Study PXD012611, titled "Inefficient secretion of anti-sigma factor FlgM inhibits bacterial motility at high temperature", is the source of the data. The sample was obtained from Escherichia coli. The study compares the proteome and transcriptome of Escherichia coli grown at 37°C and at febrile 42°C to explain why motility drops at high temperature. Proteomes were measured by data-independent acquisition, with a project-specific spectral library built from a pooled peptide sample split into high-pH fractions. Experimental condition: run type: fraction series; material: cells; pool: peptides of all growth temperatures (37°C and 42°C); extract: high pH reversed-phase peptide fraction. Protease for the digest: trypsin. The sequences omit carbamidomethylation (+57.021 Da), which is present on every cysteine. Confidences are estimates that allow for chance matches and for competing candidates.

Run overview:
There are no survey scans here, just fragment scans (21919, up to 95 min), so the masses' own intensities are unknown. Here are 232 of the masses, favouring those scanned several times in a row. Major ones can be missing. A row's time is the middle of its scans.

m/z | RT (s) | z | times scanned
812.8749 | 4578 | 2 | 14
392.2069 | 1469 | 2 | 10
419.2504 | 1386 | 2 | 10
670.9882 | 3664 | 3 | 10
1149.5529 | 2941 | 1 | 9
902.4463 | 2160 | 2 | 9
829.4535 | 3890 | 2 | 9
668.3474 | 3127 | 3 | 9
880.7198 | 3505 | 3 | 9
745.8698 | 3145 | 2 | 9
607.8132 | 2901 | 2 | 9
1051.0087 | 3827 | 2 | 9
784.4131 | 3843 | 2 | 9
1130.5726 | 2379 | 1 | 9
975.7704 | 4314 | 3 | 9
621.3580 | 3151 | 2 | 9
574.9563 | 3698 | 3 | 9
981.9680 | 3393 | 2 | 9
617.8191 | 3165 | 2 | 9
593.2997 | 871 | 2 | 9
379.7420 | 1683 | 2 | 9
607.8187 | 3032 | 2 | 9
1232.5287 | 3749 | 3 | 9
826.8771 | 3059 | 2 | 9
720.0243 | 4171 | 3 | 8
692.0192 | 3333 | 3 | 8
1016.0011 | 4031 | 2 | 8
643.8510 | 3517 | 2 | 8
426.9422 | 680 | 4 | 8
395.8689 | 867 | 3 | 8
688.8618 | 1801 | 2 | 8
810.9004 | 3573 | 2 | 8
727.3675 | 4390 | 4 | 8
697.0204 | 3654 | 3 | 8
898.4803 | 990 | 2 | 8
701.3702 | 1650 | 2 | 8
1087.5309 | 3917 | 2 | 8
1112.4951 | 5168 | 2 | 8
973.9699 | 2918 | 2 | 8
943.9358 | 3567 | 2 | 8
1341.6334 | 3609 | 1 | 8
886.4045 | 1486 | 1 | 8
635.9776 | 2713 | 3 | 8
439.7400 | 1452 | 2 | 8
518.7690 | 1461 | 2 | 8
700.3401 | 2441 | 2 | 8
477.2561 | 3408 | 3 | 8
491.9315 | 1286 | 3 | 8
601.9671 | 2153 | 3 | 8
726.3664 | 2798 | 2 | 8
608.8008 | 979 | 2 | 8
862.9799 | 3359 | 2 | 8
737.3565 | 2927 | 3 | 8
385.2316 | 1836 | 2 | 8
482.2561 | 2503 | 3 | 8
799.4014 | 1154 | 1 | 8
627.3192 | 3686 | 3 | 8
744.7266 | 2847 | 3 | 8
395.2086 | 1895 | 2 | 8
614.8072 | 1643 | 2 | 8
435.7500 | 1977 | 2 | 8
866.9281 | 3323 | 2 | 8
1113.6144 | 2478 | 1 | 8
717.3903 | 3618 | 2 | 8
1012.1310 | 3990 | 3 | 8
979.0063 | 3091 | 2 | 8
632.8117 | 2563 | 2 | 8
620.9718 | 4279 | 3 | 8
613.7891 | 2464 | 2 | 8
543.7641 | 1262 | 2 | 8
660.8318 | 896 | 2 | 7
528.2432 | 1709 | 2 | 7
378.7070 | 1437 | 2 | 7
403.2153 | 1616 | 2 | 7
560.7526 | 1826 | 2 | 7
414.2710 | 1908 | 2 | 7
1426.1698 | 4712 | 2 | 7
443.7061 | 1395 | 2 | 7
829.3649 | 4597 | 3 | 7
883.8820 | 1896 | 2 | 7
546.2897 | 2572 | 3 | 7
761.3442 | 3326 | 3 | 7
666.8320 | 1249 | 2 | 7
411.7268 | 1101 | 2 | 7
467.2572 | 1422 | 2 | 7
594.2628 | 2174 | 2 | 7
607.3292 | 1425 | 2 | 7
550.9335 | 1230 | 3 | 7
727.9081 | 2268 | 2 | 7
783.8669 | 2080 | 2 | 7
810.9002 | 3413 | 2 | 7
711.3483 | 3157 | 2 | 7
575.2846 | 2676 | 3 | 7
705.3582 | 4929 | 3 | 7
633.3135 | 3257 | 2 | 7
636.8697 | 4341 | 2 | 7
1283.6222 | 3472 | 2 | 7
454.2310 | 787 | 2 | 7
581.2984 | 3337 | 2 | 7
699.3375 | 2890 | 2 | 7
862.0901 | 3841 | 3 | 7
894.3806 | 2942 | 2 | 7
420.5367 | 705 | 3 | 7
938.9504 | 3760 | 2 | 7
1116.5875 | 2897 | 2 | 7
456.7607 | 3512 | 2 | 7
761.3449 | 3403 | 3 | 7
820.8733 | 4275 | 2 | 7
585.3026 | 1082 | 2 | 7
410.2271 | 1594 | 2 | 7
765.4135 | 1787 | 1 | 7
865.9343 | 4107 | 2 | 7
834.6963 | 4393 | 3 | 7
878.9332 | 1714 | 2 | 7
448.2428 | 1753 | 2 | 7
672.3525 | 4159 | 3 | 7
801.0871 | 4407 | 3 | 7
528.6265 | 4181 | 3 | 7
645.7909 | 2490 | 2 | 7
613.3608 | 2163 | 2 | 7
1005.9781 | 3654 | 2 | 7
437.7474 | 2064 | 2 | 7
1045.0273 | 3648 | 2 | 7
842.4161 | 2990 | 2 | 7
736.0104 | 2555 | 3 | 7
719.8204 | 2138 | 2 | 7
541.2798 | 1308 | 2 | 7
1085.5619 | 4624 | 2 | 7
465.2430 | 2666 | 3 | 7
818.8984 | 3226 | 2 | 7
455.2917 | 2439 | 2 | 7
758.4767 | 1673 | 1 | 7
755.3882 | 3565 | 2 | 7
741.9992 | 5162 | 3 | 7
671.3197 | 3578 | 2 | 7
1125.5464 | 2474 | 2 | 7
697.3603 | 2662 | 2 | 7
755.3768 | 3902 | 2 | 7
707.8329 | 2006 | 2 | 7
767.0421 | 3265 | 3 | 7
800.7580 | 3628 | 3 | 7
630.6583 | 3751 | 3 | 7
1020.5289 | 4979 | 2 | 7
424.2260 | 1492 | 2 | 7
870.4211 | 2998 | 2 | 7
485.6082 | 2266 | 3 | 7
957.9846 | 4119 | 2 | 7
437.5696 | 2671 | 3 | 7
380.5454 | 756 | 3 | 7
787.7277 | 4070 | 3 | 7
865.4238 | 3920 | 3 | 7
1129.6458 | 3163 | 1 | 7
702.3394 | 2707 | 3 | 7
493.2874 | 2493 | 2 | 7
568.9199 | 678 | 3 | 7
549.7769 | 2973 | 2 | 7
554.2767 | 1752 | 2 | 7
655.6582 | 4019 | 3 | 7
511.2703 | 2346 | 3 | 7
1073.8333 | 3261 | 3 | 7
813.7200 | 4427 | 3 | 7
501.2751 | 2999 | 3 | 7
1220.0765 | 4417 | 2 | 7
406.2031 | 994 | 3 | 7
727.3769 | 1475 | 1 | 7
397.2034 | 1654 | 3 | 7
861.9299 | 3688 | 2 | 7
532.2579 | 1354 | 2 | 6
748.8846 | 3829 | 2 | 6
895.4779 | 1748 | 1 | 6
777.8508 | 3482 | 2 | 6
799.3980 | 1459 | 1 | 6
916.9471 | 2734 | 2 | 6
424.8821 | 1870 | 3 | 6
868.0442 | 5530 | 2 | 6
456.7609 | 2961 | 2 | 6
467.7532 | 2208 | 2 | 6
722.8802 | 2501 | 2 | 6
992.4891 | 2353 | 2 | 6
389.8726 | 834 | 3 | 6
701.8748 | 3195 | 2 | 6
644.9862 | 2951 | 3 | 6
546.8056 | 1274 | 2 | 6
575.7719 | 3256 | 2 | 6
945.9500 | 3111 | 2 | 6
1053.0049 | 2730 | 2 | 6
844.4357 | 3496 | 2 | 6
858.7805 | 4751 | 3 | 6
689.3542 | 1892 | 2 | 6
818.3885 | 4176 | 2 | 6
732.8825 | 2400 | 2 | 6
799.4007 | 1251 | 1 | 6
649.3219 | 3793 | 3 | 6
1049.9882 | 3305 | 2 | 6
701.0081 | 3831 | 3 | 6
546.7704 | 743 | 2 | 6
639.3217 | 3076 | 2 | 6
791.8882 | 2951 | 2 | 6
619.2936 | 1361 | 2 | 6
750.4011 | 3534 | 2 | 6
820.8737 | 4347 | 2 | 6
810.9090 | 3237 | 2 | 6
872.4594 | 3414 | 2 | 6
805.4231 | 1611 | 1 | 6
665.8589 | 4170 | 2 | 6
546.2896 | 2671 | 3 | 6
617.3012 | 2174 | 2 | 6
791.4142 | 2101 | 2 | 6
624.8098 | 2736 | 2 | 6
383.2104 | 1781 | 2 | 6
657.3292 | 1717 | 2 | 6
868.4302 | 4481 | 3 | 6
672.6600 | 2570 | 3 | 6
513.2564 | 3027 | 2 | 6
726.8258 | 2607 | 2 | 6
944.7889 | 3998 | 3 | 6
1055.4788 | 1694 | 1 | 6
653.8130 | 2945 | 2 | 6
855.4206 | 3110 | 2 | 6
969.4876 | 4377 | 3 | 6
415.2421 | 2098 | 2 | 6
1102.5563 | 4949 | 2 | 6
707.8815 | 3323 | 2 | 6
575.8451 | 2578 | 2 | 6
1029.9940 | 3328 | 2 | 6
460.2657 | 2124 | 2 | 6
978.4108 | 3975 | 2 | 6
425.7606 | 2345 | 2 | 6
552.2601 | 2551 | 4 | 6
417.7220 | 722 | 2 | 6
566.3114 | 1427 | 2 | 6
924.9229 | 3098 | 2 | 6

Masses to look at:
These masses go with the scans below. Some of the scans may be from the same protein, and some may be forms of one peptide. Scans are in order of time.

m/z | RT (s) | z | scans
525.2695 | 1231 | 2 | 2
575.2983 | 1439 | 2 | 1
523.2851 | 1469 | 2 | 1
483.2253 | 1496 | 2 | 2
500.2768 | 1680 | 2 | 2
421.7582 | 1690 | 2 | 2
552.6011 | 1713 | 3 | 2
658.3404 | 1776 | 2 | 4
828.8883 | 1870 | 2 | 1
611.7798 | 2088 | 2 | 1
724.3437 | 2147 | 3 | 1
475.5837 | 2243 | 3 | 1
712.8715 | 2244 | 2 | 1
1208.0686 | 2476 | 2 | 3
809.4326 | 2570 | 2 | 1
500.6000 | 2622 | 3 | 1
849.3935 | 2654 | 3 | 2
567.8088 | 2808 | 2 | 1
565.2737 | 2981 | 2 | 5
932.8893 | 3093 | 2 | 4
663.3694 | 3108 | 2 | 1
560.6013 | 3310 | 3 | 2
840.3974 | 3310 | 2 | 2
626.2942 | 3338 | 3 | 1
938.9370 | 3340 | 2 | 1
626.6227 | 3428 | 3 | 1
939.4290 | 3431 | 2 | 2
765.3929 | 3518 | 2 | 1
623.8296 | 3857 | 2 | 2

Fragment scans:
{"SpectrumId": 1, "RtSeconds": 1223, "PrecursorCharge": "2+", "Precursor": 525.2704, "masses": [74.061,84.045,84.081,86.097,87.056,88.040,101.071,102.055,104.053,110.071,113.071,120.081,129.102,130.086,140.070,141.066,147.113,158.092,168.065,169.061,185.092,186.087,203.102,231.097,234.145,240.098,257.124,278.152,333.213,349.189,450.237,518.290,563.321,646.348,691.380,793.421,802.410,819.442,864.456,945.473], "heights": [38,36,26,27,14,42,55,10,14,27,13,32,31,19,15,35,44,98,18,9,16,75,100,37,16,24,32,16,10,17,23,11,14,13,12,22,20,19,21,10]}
Call: NAAFQNAVSK [0.98]
Protein: Uncharacterized protein YaiW (yaiW, P77562)
Matched peaks:
m/z 147.11: y1
m/z 234.15: y2
m/z 333.21: y3
m/z 518.29: y5
m/z 646.35: y6
m/z 793.42: y7
m/z 864.46: y8
m/z 186.09: b2
m/z 257.12: b3
m/z 129.10: y1-H2O
m/z 130.09: y1-NH3
m/z 169.06: b2-NH3
m/z 240.10: b3-NH3
m/z 87.06: a1
m/z 158.09: a2
m/z 84.05: Imm-Q-NH3
m/z 84.08: Imm-K-NH3
m/z 101.07: Imm-Q
m/z 120.08: Imm-F
Probable second peptide in the scan: TEQQLTAMK (2+), giving b2 231.10, y2 278.15, y3 349.19, y4 450.24, y5 563.32, y6 691.38, y7 819.44

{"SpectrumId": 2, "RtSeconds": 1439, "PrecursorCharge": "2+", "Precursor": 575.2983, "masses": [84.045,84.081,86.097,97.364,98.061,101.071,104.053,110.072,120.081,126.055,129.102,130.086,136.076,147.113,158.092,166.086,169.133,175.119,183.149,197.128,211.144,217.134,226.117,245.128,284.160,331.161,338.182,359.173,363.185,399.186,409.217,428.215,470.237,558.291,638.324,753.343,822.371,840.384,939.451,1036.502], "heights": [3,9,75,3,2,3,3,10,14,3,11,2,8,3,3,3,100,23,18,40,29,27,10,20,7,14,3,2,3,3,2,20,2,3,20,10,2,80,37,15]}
Call: IPVSDTQAYR [0.99]
Protein: DNA-cytosine methyltransferase (dcm, P0AEE0)
Matched peaks:
m/z 175.12: y1
m/z 338.18: y2
m/z 409.22: y3
m/z 638.32: y5
m/z 840.38: y7
m/z 939.45: y8
m/z 1036.50: y9
m/z 211.14: b2
m/z 158.09: y1-NH3
m/z 822.37: y7-H2O
m/z 183.15: a2
m/z 169.13: internal PV-CO
m/z 197.13: internal PV
m/z 284.16: internal PVS
m/z 399.19: internal PVSD
m/z 84.05: Imm-Q-NH3
m/z 86.10: Imm-L/I
m/z 101.07: Imm-Q
m/z 136.08: Imm-Y

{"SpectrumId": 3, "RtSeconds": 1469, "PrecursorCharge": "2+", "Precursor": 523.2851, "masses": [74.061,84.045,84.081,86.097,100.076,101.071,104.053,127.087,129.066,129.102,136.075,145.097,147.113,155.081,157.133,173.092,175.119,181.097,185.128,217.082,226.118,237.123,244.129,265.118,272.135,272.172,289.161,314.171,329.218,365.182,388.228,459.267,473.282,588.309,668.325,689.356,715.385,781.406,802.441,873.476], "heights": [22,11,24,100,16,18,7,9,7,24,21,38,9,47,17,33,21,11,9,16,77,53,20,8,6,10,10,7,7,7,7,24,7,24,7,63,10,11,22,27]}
Call: ATALTEAVNR [0.99]
Protein: Putative membrane protein IgaA homolog (yrfF, P45800)
Matched peaks:
m/z 175.12: y1
m/z 289.16: y2
m/z 388.23: y3
m/z 459.27: y4
m/z 588.31: y5
m/z 689.36: y6
m/z 802.44: y7
m/z 873.48: y8
m/z 173.09: b2
m/z 244.13: b3
m/z 272.14: y2-NH3
m/z 155.08: b2-H2O
m/z 226.12: b3-H2O
m/z 145.10: a2
m/z 157.13: internal AL-CO
m/z 185.13: internal AL
m/z 74.06: Imm-T
m/z 84.05: Imm-E-H2O
m/z 86.10: Imm-L/I

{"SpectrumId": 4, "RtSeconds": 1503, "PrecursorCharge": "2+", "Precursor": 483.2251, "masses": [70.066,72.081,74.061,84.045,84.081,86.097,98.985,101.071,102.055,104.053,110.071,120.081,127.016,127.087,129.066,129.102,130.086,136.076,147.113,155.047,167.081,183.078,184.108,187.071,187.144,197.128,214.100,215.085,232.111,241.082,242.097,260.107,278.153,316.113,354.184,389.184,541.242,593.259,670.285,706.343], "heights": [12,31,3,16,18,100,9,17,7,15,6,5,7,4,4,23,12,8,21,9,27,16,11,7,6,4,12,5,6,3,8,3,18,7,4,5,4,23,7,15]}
Call: QMLGEEMK [0.99]
Protein: Malate synthase A (aceB, P08997)
Matched peaks:
m/z 147.11: y1
m/z 278.15: y2
m/z 593.26: y5
m/z 706.34: y6
m/z 260.11: b2
m/z 129.10: y1-H2O
m/z 130.09: y1-NH3
m/z 389.18: y3-H2O
m/z 242.10: b2-H2O
m/z 541.24: b5-H2O
m/z 670.29: b6-H2O
m/z 101.07: a1
m/z 232.11: a2
m/z 187.07: internal GE
m/z 316.11: internal GEE
m/z 84.05: Imm-E-H2O
m/z 84.08: Imm-K-NH3
m/z 86.10: Imm-L/I
m/z 102.06: Imm-E
m/z 104.05: Imm-M

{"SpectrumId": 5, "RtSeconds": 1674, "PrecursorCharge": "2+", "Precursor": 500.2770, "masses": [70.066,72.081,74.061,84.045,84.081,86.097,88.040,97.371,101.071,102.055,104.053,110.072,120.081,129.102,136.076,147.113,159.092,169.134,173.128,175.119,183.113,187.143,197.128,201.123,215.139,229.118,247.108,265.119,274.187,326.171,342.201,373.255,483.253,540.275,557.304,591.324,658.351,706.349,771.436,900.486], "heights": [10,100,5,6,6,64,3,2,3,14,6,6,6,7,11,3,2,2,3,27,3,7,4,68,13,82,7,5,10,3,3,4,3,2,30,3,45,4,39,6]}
Call: VEITGPVER [0.99]
Protein: Malate synthase A (aceB, P08997)
Matched peaks:
m/z 175.12: y1
m/z 557.30: y5
m/z 658.35: y6
m/z 771.44: y7
m/z 229.12: b2
m/z 342.20: b3
m/z 483.25: y4-NH3
m/z 540.28: y5-NH3
m/z 201.12: a2
m/z 169.13: internal PV-CO
m/z 187.14: internal IT-CO
m/z 197.13: internal PV
m/z 215.14: internal IT
m/z 326.17: internal PVE
m/z 70.07: Imm-P
m/z 72.08: Imm-V
m/z 74.06: Imm-T
m/z 84.05: Imm-E-H2O
m/z 86.10: Imm-L/I
m/z 102.06: Imm-E

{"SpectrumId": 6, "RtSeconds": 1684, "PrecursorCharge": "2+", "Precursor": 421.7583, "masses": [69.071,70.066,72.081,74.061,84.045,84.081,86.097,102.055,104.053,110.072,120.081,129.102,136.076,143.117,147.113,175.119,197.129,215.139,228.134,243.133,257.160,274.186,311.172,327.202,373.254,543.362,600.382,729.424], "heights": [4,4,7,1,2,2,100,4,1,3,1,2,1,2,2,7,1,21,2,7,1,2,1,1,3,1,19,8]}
Call: IEGGIVVR [0.99]
Protein: Phenylalanine--tRNA ligase beta subunit (pheT, Q8XE32)
Matched peaks:
m/z 175.12: y1
m/z 274.19: y2
m/z 373.25: y3
m/z 543.36: y5
m/z 600.38: y6
m/z 729.42: y7
m/z 243.13: b2
m/z 257.16: y2-NH3
m/z 215.14: a2
m/z 228.13: internal GGI
m/z 327.20: internal GGIV
m/z 72.08: Imm-V
m/z 84.05: Imm-E-H2O
m/z 86.10: Imm-L/I
m/z 102.06: Imm-E

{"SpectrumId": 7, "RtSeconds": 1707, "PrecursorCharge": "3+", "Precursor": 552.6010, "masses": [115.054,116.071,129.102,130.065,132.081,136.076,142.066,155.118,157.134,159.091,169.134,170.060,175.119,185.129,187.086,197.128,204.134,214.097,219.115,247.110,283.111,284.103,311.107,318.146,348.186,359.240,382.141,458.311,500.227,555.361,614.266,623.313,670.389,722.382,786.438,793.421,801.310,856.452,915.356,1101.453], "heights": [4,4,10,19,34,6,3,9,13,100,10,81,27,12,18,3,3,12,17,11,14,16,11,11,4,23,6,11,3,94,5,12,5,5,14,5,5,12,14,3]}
Call: WNNNRN(deam)GEDPVAIR [0.75]; WNNN(deam)RNGEDPVAIR [0.10]
Protein: Succinate dehydrogenase flavoprotein subunit (sdhA, P0AC43)
Matched peaks under the best match:
m/z 175.12: y1
m/z 359.24: y3
m/z 458.31: y4
m/z 555.36: y5
m/z 670.39: y6
m/z 856.45: y8
m/z 284.10: b2-NH3
m/z 157.13: internal AI-CO
m/z 169.13: internal PV-CO
m/z 185.13: internal AI
m/z 197.13: internal PV
m/z 159.09: Imm-W

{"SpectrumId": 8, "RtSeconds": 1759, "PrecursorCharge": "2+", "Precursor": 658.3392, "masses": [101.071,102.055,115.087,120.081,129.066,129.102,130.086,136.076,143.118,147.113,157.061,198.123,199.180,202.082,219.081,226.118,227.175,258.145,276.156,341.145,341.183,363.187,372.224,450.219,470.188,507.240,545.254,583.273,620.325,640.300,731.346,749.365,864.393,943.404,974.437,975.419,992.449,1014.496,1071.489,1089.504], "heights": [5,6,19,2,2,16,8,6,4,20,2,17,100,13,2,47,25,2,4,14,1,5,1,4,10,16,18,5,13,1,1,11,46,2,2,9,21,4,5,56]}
Call: IIPQDELGSSEK [0.99]
Protein: Protein FdhE (fdhE, P13024)
Matched peaks:
m/z 147.11: y1
m/z 276.16: y2
m/z 363.19: y3
m/z 450.22: y4
m/z 507.24: y5
m/z 620.33: y6
m/z 749.37: y7
m/z 864.39: y8
m/z 992.45: y9
m/z 1089.50: y10
m/z 545.25: y10^2
m/z 227.18: b2
m/z 129.10: y1-H2O
m/z 130.09: y1-NH3
m/z 258.15: y2-H2O
m/z 974.44: y9-H2O
m/z 975.42: y9-NH3
m/z 1071.49: y10-H2O
m/z 199.18: a2
m/z 198.12: internal PQ-CO
m/z 226.12: internal PQ
m/z 341.15: internal PQD
m/z 470.19: internal PQDE
m/z 583.27: internal PQDEL
m/z 101.07: Imm-Q
m/z 102.06: Imm-E

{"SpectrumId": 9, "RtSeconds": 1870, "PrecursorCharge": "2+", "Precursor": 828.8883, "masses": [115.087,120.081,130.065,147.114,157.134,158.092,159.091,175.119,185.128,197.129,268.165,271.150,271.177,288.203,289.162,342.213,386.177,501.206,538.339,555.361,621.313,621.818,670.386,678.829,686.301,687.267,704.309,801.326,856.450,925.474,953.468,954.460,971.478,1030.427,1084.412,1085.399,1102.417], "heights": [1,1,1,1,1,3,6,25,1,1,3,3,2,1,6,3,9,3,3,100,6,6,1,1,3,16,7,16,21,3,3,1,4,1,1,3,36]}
Call: WNN(deam)NRN(deam)GEDPVAIR [0.95]
Protein: Succinate dehydrogenase flavoprotein subunit (sdhA, P0AC43)
Matched peaks:
m/z 175.12: y1
m/z 288.20: y2
m/z 555.36: y5
m/z 670.39: y6
m/z 856.45: y8
m/z 971.48: y9
m/z 621.31: y11^2
m/z 678.83: y12^2
m/z 686.30: b5
m/z 801.33: b6
m/z 1102.42: b9
m/z 158.09: y1-NH3
m/z 271.18: y2-NH3
m/z 342.21: y3-NH3
m/z 538.34: y5-NH3
m/z 953.47: y9-H2O
m/z 954.46: y9-NH3
m/z 1084.41: b9-H2O
m/z 1085.40: b9-NH3
m/z 157.13: internal AI-CO
m/z 185.13: internal AI
m/z 197.13: internal PV
m/z 268.17: internal PVA
m/z 271.15: internal NR
m/z 386.18: internal N(deam)NR
m/z 501.21: internal N(deam)NRN(deam)
m/z 159.09: Imm-W
m/z 621.82: y11^2 iso1

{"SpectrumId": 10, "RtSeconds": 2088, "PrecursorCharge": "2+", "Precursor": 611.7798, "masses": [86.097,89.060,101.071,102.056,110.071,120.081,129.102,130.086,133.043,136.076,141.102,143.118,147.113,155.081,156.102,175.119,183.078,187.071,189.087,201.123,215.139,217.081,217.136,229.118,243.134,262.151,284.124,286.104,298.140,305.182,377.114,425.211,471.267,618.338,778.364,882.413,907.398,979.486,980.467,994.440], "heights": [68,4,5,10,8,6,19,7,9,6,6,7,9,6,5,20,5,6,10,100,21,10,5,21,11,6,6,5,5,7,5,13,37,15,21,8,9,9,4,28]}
Call: DISECFPAQR [0.99]
Protein: DNA-cytosine methyltransferase (dcm, P0AEE0)
Matched peaks:
m/z 175.12: y1
m/z 471.27: y4
m/z 618.34: y5
m/z 778.36: y6
m/z 994.44: y8
m/z 229.12: b2
m/z 298.14: b3-H2O
m/z 201.12: a2
m/z 189.09: internal SE-CO
m/z 217.08: internal SE
m/z 377.11: internal SEC
m/z 86.10: Imm-L/I
m/z 101.07: Imm-Q
m/z 102.06: Imm-E
m/z 120.08: Imm-F
m/z 133.04: Imm-C(cam)

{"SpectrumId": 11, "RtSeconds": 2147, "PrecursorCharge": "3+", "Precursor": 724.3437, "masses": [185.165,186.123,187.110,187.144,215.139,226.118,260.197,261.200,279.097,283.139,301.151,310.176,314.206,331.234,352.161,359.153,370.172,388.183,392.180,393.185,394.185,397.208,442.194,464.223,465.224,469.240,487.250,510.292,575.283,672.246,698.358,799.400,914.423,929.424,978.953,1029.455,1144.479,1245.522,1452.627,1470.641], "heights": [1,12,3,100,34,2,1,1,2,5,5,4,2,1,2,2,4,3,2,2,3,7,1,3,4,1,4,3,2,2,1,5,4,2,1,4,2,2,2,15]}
Call: TIVSDGKPQTDN(deam)DTGMISYK [0.99]
Protein: Uncharacterized lipoprotein YgdI (ygdI, P65292)
Matched peaks:
m/z 310.18: y2
m/z 397.21: y3
m/z 510.29: y4
m/z 698.36: y6
m/z 799.40: y7
m/z 914.42: y8
m/z 1029.46: y9
m/z 1144.48: y10
m/z 1245.52: y11
m/z 1470.64: y13
m/z 929.42: y17^2
m/z 978.95: y18^2
m/z 215.14: b2
m/z 314.21: b3
m/z 1452.63: y13-H2O
m/z 187.14: a2
m/z 186.12: internal GK
m/z 226.12: internal PQ
m/z 301.15: internal DGK
m/z 359.15: internal VSDG
m/z 388.18: internal SDGK
m/z 442.19: internal PQTD
m/z 672.25: internal PQTDN(deam)D

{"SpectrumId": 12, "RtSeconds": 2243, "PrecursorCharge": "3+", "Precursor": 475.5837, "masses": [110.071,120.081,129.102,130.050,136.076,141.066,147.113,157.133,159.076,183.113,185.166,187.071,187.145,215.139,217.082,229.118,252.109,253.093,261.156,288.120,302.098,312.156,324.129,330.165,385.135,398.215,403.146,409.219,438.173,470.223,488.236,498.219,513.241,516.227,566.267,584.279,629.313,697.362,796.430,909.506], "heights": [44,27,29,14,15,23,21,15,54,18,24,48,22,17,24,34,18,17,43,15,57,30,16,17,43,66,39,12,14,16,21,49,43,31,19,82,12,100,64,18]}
Call: LN(deam)ADTLVIADHNK [0.98]
Protein: Phenylalanine--tRNA ligase beta subunit (pheT, Q8XE32)
Matched peaks:
m/z 147.11: y1
m/z 261.16: y2
m/z 398.22: y3
m/z 513.24: y4
m/z 584.28: y5
m/z 697.36: y6
m/z 796.43: y7
m/z 909.51: y8
m/z 229.12: b2
m/z 516.23: b5
m/z 629.31: b6
m/z 129.10: y1-H2O
m/z 566.27: y5-H2O
m/z 498.22: b5-H2O
m/z 488.24: a5
m/z 159.08: internal N(deam)A-CO
m/z 187.07: internal N(deam)A
m/z 187.15: internal TL-CO
m/z 215.14: internal TL
m/z 217.08: internal DT
m/z 252.11: internal HN
m/z 253.09: internal DH
m/z 288.12: internal ADT
m/z 302.10: internal N(deam)AD
m/z 312.16: internal DTL-H2O
m/z 324.13: internal ADH
m/z 330.17: internal DTL
m/z 403.15: internal N(deam)ADT
m/z 438.17: internal ADHN
m/z 110.07: Imm-H

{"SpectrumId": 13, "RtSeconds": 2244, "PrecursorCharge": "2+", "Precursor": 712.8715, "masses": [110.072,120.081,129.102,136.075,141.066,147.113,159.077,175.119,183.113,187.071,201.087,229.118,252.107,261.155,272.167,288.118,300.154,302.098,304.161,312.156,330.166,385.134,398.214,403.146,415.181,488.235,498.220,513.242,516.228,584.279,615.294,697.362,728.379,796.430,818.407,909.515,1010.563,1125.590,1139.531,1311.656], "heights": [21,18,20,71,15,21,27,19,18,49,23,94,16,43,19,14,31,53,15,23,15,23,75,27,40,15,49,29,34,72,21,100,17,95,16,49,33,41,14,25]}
Same neutral mass as scan 12, in a different charge state and at about the same time. Shared peaks include scan 12's y1, y2, y3, y4, y5, y6, y7 and y8.
Call: LN(deam)ADTLVIADHNK [0.99]
Protein: Phenylalanine--tRNA ligase beta subunit (pheT, Q8XE32)
Matched peaks:
m/z 147.11: y1
m/z 261.16: y2
m/z 398.21: y3
m/z 513.24: y4
m/z 584.28: y5
m/z 697.36: y6
m/z 796.43: y7
m/z 909.52: y8
m/z 1010.56: y9
m/z 1125.59: y10
m/z 1311.66: y12
m/z 229.12: b2
m/z 300.15: b3
m/z 415.18: b4
m/z 516.23: b5
m/z 728.38: b7
m/z 129.10: y1-H2O
m/z 498.22: b5-H2O
m/z 488.24: a5
m/z 159.08: internal N(deam)A-CO
m/z 187.07: internal N(deam)A
m/z 252.11: internal HN
m/z 288.12: internal ADT
m/z 302.10: internal N(deam)AD
m/z 312.16: internal DTL-H2O
m/z 330.17: internal DTL
m/z 403.15: internal N(deam)ADT
m/z 110.07: Imm-H

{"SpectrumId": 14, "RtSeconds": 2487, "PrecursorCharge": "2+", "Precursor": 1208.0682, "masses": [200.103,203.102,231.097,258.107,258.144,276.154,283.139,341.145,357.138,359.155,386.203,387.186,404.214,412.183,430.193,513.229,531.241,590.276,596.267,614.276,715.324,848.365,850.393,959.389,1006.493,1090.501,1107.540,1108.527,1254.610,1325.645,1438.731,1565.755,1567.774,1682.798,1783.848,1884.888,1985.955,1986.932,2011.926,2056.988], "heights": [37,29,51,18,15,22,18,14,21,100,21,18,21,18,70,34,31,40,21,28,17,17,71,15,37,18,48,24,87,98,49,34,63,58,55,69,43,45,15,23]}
Call: TEQATTTDELAFTRPYGEQEK [0.99]
Protein: Malate synthase A (aceB, P08997)
Matched peaks:
m/z 276.15: y2
m/z 404.21: y3
m/z 590.28: y5
m/z 850.39: y7
m/z 1006.49: y8
m/z 1107.54: y9
m/z 1254.61: y10
m/z 1325.65: y11
m/z 1438.73: y12
m/z 1567.77: y13
m/z 1682.80: y14
m/z 1783.85: y15
m/z 1884.89: y16
m/z 1985.96: y17
m/z 2056.99: y18
m/z 231.10: b2
m/z 359.16: b3
m/z 430.19: b4
m/z 531.24: b5
m/z 848.37: b8
m/z 1565.76: b14
m/z 2011.93: b18
m/z 258.14: y2-H2O
m/z 386.20: y3-H2O
m/z 387.19: y3-NH3
m/z 341.15: b3-H2O
m/z 412.18: b4-H2O
m/z 513.23: b5-H2O
m/z 614.28: b6-H2O
m/z 715.32: b7-H2O
m/z 959.39: b9-H2O
m/z 203.10: a2
m/z 200.10: internal QA
m/z 258.11: internal EQ

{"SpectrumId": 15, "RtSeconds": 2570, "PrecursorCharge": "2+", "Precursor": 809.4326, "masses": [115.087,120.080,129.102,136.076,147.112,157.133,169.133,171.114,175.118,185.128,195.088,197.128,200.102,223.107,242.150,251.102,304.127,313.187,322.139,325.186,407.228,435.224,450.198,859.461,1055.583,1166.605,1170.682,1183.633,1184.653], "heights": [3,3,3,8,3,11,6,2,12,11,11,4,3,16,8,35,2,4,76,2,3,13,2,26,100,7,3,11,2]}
Call: SYALQPVPSTQASIR [0.90]
Protein: Putative membrane protein IgaA homolog (yrfF, P45800)
Matched peaks:
m/z 175.12: y1
m/z 859.46: y8
m/z 1055.58: y10
m/z 1183.63: y11
m/z 251.10: b2
m/z 322.14: b3
m/z 435.22: b4
m/z 1166.61: y11-NH3
m/z 304.13: b3-H2O
m/z 223.11: a2
m/z 407.23: a4
m/z 157.13: internal AL-CO
m/z 169.13: internal PV-CO
m/z 185.13: internal AL
m/z 197.13: internal PV
m/z 200.10: internal QA
m/z 242.15: internal LQ
m/z 313.19: internal ALQ
m/z 325.19: internal QPV
m/z 136.08: Imm-Y

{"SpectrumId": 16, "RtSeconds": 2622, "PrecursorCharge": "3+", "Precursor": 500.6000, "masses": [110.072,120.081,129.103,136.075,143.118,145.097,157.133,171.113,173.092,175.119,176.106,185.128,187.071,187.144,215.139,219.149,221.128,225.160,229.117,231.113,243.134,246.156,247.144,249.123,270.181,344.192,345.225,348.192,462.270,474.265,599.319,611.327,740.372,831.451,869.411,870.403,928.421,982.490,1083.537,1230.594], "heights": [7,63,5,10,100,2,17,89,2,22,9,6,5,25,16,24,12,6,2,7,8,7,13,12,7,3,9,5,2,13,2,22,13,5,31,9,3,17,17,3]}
Call: VAVFTLEEHEVAR [0.99]
Protein: Methyl-accepting chemotaxis protein IV (tap, P07018)
Matched peaks:
m/z 175.12: y1
m/z 246.16: y2
m/z 345.23: y3
m/z 474.27: y4
m/z 611.33: y5
m/z 740.37: y6
m/z 869.41: y7
m/z 982.49: y8
m/z 1083.54: y9
m/z 1230.59: y10
m/z 171.11: b2
m/z 270.18: b3
m/z 143.12: a2
m/z 187.14: internal TL-CO
m/z 215.14: internal TL
m/z 219.15: internal VF-CO
m/z 221.13: internal FT-CO
m/z 229.12: internal EV
m/z 231.11: internal FT-H2O
m/z 243.13: internal LE
m/z 247.14: internal VF
m/z 249.12: internal FT
m/z 348.19: internal VFT
m/z 110.07: Imm-H
m/z 120.08: Imm-F

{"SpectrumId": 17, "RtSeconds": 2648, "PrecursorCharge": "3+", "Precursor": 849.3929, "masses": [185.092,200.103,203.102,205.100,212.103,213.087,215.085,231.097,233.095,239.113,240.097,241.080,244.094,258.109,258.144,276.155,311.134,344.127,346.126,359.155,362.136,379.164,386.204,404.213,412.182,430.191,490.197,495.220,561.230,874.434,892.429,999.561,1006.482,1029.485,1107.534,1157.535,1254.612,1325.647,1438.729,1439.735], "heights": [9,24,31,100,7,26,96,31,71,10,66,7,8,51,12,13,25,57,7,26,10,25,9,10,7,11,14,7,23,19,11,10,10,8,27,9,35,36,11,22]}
Compared with scan 14, this peptide measures about 131.04 Da heavier. Recurring here: scan 14's y2, y3, y8, y9, y10, y11 and y12. Moved by the same mass: scan 14's b2 to 362.14 (b3 here), b3 to 490.20 (b4 here), b4 to 561.23 (b5 here).
Call: MTEQATTTDELAFTRPYGEQEK [0.99]
Protein: Malate synthase A (aceB, P08997)
Matched peaks:
m/z 276.16: y2
m/z 404.21: y3
m/z 1006.48: y8
m/z 1107.53: y9
m/z 1254.61: y10
m/z 1325.65: y11
m/z 1438.73: y12
m/z 892.43: y15^2
m/z 1157.54: y20^2
m/z 233.10: b2
m/z 362.14: b3
m/z 490.20: b4
m/z 561.23: b5
m/z 258.14: y2-H2O
m/z 386.20: y3-H2O
m/z 215.09: b2-H2O
m/z 344.13: b3-H2O
m/z 205.10: a2
m/z 185.09: internal TT-H2O
m/z 200.10: internal QA
m/z 203.10: internal TT
m/z 213.09: internal TE-H2O
m/z 231.10: internal TE
m/z 240.10: internal EQ-H2O
m/z 258.11: internal EQ
m/z 346.13: internal TDE
m/z 359.16: internal TEQ
m/z 430.19: internal TEQA

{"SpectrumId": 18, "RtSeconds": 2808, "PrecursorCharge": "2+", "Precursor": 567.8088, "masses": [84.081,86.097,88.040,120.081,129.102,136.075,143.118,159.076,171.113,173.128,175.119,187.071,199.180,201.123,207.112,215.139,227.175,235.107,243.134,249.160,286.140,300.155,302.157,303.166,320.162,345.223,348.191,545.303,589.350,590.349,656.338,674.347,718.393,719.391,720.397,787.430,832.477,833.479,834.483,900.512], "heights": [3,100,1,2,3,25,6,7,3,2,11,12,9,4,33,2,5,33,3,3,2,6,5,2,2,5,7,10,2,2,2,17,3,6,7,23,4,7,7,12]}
Call: AYILEAEGIR [0.99]
Protein: Protein QmcA (qmcA, P0AA55)
Matched peaks:
m/z 175.12: y1
m/z 345.22: y3
m/z 545.30: y5
m/z 674.35: y6
m/z 787.43: y7
m/z 900.51: y8
m/z 235.11: b2
m/z 348.19: b3
m/z 656.34: y6-H2O
m/z 207.11: a2
m/z 143.12: internal GI-CO
m/z 159.08: internal EG-CO
m/z 171.11: internal GI
m/z 187.07: internal EG
m/z 199.18: internal IL-CO
m/z 215.14: internal LE-CO
m/z 227.18: internal IL
m/z 243.13: internal LE
m/z 300.16: internal EGI
m/z 86.10: Imm-L/I
m/z 136.08: Imm-Y

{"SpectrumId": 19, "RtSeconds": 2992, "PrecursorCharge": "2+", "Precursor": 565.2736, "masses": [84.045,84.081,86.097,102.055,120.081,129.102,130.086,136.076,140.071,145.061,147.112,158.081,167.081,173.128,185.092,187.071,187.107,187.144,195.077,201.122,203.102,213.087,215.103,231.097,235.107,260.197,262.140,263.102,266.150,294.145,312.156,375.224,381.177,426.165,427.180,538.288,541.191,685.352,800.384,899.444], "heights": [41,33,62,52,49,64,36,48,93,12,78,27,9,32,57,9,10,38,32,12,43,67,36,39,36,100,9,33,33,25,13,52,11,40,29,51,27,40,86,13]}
Call: ETVDFYDLK [0.99]
Protein: Phenylalanine--tRNA ligase beta subunit (pheT, Q8XE32)
Matched peaks:
m/z 147.11: y1
m/z 260.20: y2
m/z 375.22: y3
m/z 538.29: y4
m/z 685.35: y5
m/z 800.38: y6
m/z 899.44: y7
m/z 231.10: b2
m/z 129.10: y1-H2O
m/z 130.09: y1-NH3
m/z 213.09: b2-H2O
m/z 312.16: b3-H2O
m/z 427.18: b4-H2O
m/z 102.06: a1
m/z 203.10: a2
m/z 173.13: internal TV-CO
m/z 187.11: internal VD-CO
m/z 201.12: internal TV
m/z 215.10: internal VD
m/z 235.11: internal DF-CO
m/z 263.10: internal DF
m/z 426.17: internal DFY
m/z 541.19: internal DFYD
m/z 84.05: Imm-E-H2O
m/z 84.08: Imm-K-NH3
m/z 86.10: Imm-L/I
m/z 120.08: Imm-F
m/z 136.08: Imm-Y

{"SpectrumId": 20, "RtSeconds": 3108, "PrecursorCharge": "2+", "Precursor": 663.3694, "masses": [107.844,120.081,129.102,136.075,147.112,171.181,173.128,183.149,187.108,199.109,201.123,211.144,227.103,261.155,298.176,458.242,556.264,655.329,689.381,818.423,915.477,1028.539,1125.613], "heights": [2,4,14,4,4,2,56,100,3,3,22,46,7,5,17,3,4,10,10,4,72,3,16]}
Call: SLPLPESELVNK [0.99]
Protein: Putative membrane protein IgaA homolog (yrfF, P45800)
Matched peaks:
m/z 147.11: y1
m/z 261.16: y2
m/z 689.38: y6
m/z 818.42: y7
m/z 915.48: y8
m/z 458.24: y8^2
m/z 1125.61: y10
m/z 201.12: b2
m/z 298.18: b3
m/z 129.10: y1-H2O
m/z 173.13: a2
m/z 183.15: internal LP-CO
m/z 199.11: internal PE-CO
m/z 211.14: internal LP
m/z 227.10: internal PE
m/z 556.26: internal PESEL
m/z 655.33: internal PESELV

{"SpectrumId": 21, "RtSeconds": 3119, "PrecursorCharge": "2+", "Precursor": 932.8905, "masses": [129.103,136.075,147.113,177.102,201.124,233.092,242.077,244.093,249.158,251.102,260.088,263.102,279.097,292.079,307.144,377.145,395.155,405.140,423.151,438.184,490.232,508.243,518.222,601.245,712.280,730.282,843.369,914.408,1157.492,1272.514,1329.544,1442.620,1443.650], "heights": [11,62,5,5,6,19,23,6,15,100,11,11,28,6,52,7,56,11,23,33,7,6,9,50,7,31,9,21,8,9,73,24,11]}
Call: GSDYIGDQDAIEYMCK [0.99]
Protein: Succinate dehydrogenase flavoprotein subunit (sdhA, P0AC43)
Matched peaks:
m/z 147.11: y1
m/z 307.14: y2
m/z 438.18: y3
m/z 601.25: y4
m/z 730.28: y5
m/z 843.37: y6
m/z 914.41: y7
m/z 1157.49: y9
m/z 1272.51: y10
m/z 1329.54: y11
m/z 1442.62: y12
m/z 260.09: b3
m/z 423.15: b4
m/z 129.10: y1-H2O
m/z 712.28: y5-H2O
m/z 242.08: b3-H2O
m/z 405.14: b4-H2O
m/z 518.22: b5-H2O
m/z 395.16: a4
m/z 244.09: internal DQ
m/z 251.10: internal DY-CO
m/z 279.10: internal DY
m/z 292.08: internal MC
m/z 136.08: Imm-Y

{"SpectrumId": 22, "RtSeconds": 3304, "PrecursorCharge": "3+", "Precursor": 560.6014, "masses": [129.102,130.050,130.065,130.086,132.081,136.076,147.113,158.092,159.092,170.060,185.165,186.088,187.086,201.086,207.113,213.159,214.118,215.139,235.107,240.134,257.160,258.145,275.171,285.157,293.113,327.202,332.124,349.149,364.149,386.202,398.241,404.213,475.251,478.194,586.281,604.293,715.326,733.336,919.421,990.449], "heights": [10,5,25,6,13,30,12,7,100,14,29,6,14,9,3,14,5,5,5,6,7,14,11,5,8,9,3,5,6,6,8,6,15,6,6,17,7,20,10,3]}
Call: IVNAYEAWEEAEQK [0.99]
Protein: PhoH-like protein (ybeZ, P0A9K5)
Matched peaks:
m/z 147.11: y1
m/z 275.17: y2
m/z 404.21: y3
m/z 475.25: y4
m/z 604.29: y5
m/z 733.34: y6
m/z 919.42: y7
m/z 990.45: y8
m/z 213.16: b2
m/z 327.20: b3
m/z 398.24: b4
m/z 129.10: y1-H2O
m/z 130.09: y1-NH3
m/z 257.16: y2-H2O
m/z 258.15: y2-NH3
m/z 386.20: y3-H2O
m/z 586.28: y5-H2O
m/z 715.33: y6-H2O
m/z 185.17: a2
m/z 158.09: internal NA-CO
m/z 186.09: internal NA
m/z 201.09: internal EA
m/z 207.11: internal AY-CO
m/z 214.12: internal VN
m/z 235.11: internal AY
m/z 285.16: internal VNA
m/z 293.11: internal YE
m/z 349.15: internal NAY
m/z 364.15: internal AYE
m/z 478.19: internal NAYE
m/z 136.08: Imm-Y
m/z 159.09: Imm-W

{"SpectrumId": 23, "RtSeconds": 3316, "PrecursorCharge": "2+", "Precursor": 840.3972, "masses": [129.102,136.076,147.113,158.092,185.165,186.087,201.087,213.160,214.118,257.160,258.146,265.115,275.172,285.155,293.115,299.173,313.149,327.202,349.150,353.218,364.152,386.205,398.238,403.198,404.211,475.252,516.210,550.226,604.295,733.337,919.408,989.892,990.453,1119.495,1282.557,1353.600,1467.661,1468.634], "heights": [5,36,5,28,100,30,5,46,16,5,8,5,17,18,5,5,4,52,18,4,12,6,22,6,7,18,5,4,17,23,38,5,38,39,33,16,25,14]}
Same neutral mass as scan 22, at another charge and at about the same time. The peaks in common include scan 22's y1, y2, y3, y4, y5, y6, y7 and y8.
Call: IVNAYEAWEEAEQK [0.99]
Protein: PhoH-like protein (ybeZ, P0A9K5)
Matched peaks:
m/z 147.11: y1
m/z 275.17: y2
m/z 404.21: y3
m/z 475.25: y4
m/z 604.30: y5
m/z 733.34: y6
m/z 919.41: y7
m/z 990.45: y8
m/z 1119.50: y9
m/z 1282.56: y10
m/z 1353.60: y11
m/z 1467.66: y12
m/z 213.16: b2
m/z 327.20: b3
m/z 398.24: b4
m/z 129.10: y1-H2O
m/z 257.16: y2-H2O
m/z 258.15: y2-NH3
m/z 386.21: y3-H2O
m/z 185.17: a2
m/z 158.09: internal NA-CO
m/z 186.09: internal NA
m/z 201.09: internal EA
m/z 214.12: internal VN
m/z 285.16: internal VNA
m/z 293.12: internal YE
m/z 349.15: internal NAY
m/z 364.15: internal AYE
m/z 516.21: internal EAWE
m/z 550.23: internal YEAW
m/z 136.08: Imm-Y

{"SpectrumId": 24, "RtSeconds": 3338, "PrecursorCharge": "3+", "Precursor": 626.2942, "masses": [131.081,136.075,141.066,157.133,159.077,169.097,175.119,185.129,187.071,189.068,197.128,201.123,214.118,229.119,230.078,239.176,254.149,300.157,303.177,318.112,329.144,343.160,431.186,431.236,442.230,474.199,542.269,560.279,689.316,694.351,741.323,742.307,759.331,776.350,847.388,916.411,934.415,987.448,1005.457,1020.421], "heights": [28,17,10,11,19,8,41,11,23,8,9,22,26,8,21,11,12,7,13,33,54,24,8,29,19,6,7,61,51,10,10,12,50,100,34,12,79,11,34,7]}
Call: VNDIMGEIASASEEQQR [0.99]
Protein: Methyl-accepting chemotaxis protein IV (tap, P07018)
Matched peaks:
m/z 175.12: y1
m/z 303.18: y2
m/z 431.24: y3
m/z 560.28: y4
m/z 689.32: y5
m/z 776.35: y6
m/z 847.39: y7
m/z 934.42: y8
m/z 1005.46: y9
m/z 214.12: b2
m/z 329.14: b3
m/z 442.23: b4
m/z 759.33: b7
m/z 542.27: y4-H2O
m/z 916.41: y8-H2O
m/z 987.45: y9-H2O
m/z 741.32: b7-H2O
m/z 742.31: b7-NH3
m/z 131.08: internal AS-CO
m/z 141.07: internal AS-H2O
m/z 157.13: internal IA-CO
m/z 159.08: internal AS
m/z 185.13: internal IA
m/z 187.07: internal GE
m/z 189.07: internal MG
m/z 201.12: internal DI-CO
m/z 229.12: internal DI
m/z 230.08: internal ND
m/z 300.16: internal GEI
m/z 318.11: internal MGE
m/z 343.16: internal NDI
m/z 474.20: internal NDIM

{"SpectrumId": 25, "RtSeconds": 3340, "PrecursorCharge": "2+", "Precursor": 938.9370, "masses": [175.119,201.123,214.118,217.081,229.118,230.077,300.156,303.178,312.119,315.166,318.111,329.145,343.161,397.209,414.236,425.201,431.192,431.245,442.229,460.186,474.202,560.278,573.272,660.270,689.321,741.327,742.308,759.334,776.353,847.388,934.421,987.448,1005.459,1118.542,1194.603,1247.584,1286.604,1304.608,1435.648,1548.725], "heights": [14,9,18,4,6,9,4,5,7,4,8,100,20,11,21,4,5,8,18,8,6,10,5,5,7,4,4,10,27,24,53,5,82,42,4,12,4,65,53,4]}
Same neutral mass as scan 24, at another charge and at about the same time. Recurring here: scan 24's y1, y2, y4, y5, y6, y7, y8 and y9.
Call: VNDIMGEIASASEEQQR [0.99]
Protein: Methyl-accepting chemotaxis protein IV (tap, P07018)
Matched peaks:
m/z 175.12: y1
m/z 303.18: y2
m/z 560.28: y4
m/z 689.32: y5
m/z 776.35: y6
m/z 847.39: y7
m/z 934.42: y8
m/z 1005.46: y9
m/z 1118.54: y10
m/z 1247.58: y11
m/z 1304.61: y12
m/z 1435.65: y13
m/z 1548.73: y14
m/z 214.12: b2
m/z 329.15: b3
m/z 442.23: b4
m/z 573.27: b5
m/z 759.33: b7
m/z 987.45: y9-H2O
m/z 1286.60: y12-H2O
m/z 312.12: b3-NH3
m/z 425.20: b4-NH3
m/z 741.33: b7-H2O
m/z 742.31: b7-NH3
m/z 414.24: a4
m/z 201.12: internal DI-CO
m/z 217.08: internal SE
m/z 229.12: internal DI
m/z 230.08: internal ND
m/z 300.16: internal GEI
m/z 318.11: internal MGE
m/z 343.16: internal NDI
m/z 474.20: internal NDIM

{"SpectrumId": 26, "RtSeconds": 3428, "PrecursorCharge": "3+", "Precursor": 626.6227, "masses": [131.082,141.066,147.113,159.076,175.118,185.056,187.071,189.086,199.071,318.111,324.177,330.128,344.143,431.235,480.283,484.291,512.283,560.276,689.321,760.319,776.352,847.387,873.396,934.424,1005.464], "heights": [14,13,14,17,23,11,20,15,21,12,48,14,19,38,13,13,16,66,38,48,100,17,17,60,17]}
Compared with scan 24, this peptide measures about 0.99 Da heavier. Shared peaks include that scan's y1, y3, y4, y5, y6, y7, y8 and y9. Shifted by that mass: scan 24's b3 to 330.13, b7 to 760.32.
Call: VN(deam)DIMGEIASASEEQQR [0.95]
Protein: Methyl-accepting chemotaxis protein IV (tap, P07018)
Matched peaks:
m/z 175.12: y1
m/z 431.24: y3
m/z 560.28: y4
m/z 689.32: y5
m/z 776.35: y6
m/z 847.39: y7
m/z 934.42: y8
m/z 1005.46: y9
m/z 330.13: b3
m/z 760.32: b7
m/z 873.40: b8
m/z 131.08: internal AS-CO
m/z 141.07: internal AS-H2O
m/z 159.08: internal AS
m/z 187.07: internal GE
m/z 318.11: internal MGE
m/z 344.14: internal N(deam)DI

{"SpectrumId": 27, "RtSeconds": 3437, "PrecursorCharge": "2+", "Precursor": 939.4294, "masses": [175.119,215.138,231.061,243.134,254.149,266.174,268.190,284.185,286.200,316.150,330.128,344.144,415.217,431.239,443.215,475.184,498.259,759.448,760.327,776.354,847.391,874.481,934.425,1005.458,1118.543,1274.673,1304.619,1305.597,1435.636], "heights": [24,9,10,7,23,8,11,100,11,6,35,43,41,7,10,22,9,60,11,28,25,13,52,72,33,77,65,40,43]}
The same neutral mass as scan 26, in a different charge state and at about the same time. The peaks in common include that scan's b3, b7, y1, y3, y6, y7, y8 and y9.
Call: VN(deam)DIMGEIASASEEQQR [0.98]
Protein: Methyl-accepting chemotaxis protein IV (tap, P07018)
Matched peaks:
m/z 175.12: y1
m/z 431.24: y3
m/z 776.35: y6
m/z 847.39: y7
m/z 934.43: y8
m/z 1005.46: y9
m/z 1118.54: y10
m/z 1304.62: y12
m/z 1435.64: y13
m/z 330.13: b3
m/z 443.22: b4
m/z 760.33: b7
m/z 415.22: a4
m/z 215.14: internal EI-CO
m/z 231.06: internal N(deam)D
m/z 243.13: internal EI
m/z 344.14: internal N(deam)DI
m/z 475.18: internal N(deam)DIM

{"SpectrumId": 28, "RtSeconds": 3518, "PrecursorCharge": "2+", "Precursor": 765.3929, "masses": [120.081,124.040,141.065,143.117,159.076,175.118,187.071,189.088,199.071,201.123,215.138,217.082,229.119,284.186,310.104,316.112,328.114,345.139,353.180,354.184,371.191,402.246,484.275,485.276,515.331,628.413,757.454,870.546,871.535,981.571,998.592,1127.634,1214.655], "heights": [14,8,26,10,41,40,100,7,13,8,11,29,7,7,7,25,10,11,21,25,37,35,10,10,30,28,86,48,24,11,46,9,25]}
Call: GEESEQIELLNIR [0.99]
Protein: Putative membrane protein IgaA homolog (yrfF, P45800)
Matched peaks:
m/z 175.12: y1
m/z 402.25: y3
m/z 515.33: y4
m/z 628.41: y5
m/z 757.45: y6
m/z 870.55: y7
m/z 998.59: y8
m/z 1127.63: y9
m/z 1214.66: y10
m/z 187.07: b2
m/z 316.11: b3
m/z 981.57: y8-NH3
m/z 159.08: a2
m/z 189.09: internal ES-CO
m/z 199.07: internal ES-H2O
m/z 217.08: internal ES
m/z 345.14: internal SEQ
m/z 353.18: internal EQI-H2O
m/z 371.19: internal EQI
m/z 484.28: internal QIEL

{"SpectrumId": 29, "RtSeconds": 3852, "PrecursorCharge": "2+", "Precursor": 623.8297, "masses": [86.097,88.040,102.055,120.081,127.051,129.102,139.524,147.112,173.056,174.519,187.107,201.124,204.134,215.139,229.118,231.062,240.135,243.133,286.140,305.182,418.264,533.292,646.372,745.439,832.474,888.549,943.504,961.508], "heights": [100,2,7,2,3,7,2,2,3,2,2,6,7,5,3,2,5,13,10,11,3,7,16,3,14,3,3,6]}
Call: GDLESVLDLTGK [0.99]
Protein: Phenylalanine--tRNA ligase beta subunit (pheT, Q8XE32)
Matched peaks:
m/z 147.11: y1
m/z 204.13: y2
m/z 305.18: y3
m/z 418.26: y4
m/z 533.29: y5
m/z 646.37: y6
m/z 745.44: y7
m/z 832.47: y8
m/z 961.51: y9
m/z 173.06: b2
m/z 286.14: b3
m/z 129.10: y1-H2O
m/z 187.11: y2-NH3
m/z 943.50: y9-H2O
m/z 201.12: internal DL-CO
m/z 215.14: internal LT
m/z 229.12: internal DL
m/z 243.13: internal LE
m/z 86.10: Imm-L/I
m/z 88.04: Imm-D
m/z 102.06: Imm-E

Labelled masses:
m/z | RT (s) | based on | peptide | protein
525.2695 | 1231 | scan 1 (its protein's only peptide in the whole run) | NAAFQNAVSK | yaiW (rests on one peptide)
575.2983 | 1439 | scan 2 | IPVSDTQAYR | dcm
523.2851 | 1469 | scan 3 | ATALTEAVNR | yrfF
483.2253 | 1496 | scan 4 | QMLGEEMK | aceB
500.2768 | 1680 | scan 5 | VEITGPVER | aceB
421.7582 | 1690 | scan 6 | IEGGIVVR | pheT
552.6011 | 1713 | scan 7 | WNNNRN(deam)GEDPVAIR (uncertain) | sdhA
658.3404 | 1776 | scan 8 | IIPQDELGSSEK | fdhE
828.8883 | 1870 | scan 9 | WNN(deam)NRN(deam)GEDPVAIR | sdhA
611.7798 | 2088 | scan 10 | DISECFPAQR | dcm
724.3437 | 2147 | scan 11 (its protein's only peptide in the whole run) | TIVSDGKPQTDN(deam)DTGMISYK | ygdI (rests on one peptide)
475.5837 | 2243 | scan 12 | LN(deam)ADTLVIADHNK | pheT
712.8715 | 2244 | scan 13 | LN(deam)ADTLVIADHNK | pheT
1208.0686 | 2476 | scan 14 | TEQATTTDELAFTRPYGEQEK | aceB
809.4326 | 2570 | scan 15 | SYALQPVPSTQASIR | yrfF
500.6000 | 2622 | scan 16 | VAVFTLEEHEVAR | tap
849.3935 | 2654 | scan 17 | MTEQATTTDELAFTRPYGEQEK | aceB
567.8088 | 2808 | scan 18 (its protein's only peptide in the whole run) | AYILEAEGIR | qmcA (rests on one peptide)
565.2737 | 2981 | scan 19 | ETVDFYDLK | pheT
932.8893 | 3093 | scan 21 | GSDYIGDQDAIEYMCK | sdhA
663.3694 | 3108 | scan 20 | SLPLPESELVNK | yrfF
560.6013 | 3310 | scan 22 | IVNAYEAWEEAEQK | ybeZ
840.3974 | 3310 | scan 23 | IVNAYEAWEEAEQK | ybeZ
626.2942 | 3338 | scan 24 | VNDIMGEIASASEEQQR | tap
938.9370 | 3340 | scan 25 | VNDIMGEIASASEEQQR | tap
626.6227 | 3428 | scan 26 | VN(deam)DIMGEIASASEEQQR | tap
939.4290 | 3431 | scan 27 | VN(deam)DIMGEIASASEEQQR | tap
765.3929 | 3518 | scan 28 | GEESEQIELLNIR | yrfF
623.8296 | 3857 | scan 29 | GDLESVLDLTGK | pheT

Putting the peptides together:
- Scans 2 and 10: 2 peptides of DNA-cytosine methyltransferase (dcm, P0AEE0). These scans cover residues 298-307 and 423-432 of its 472 residues.
- Scans 3, 15, 20 and 28: 4 peptides of Putative membrane protein IgaA homolog (yrfF, P45800). These scans cover residues 161-188 and 435-456 of its 711 residues.
- Scans 4, 5, 14 and 17: 4 peptides of Malate synthase A (aceB, P08997). These scans cover residues 1-22, 92-100 and 481-488 of its 533 residues.
- Scans 6, 12, 13, 19 and 29: 4 peptides of Phenylalanine--tRNA ligase beta subunit (pheT, Q8XE32). These scans cover residues 272-279, 297-309 and 610-630 of its 795 residues.
- Scans 7, 9 and 21: 2 peptides of Succinate dehydrogenase flavoprotein subunit (sdhA, P0AC43). These scans cover residues 75-90 and 447-460 of its 588 residues.
- Scans 16, 24, 25, 26 and 27: 2 peptides of Methyl-accepting chemotaxis protein IV (tap, P07018). These scans cover residues 448-464 and 508-520 of its 533 residues.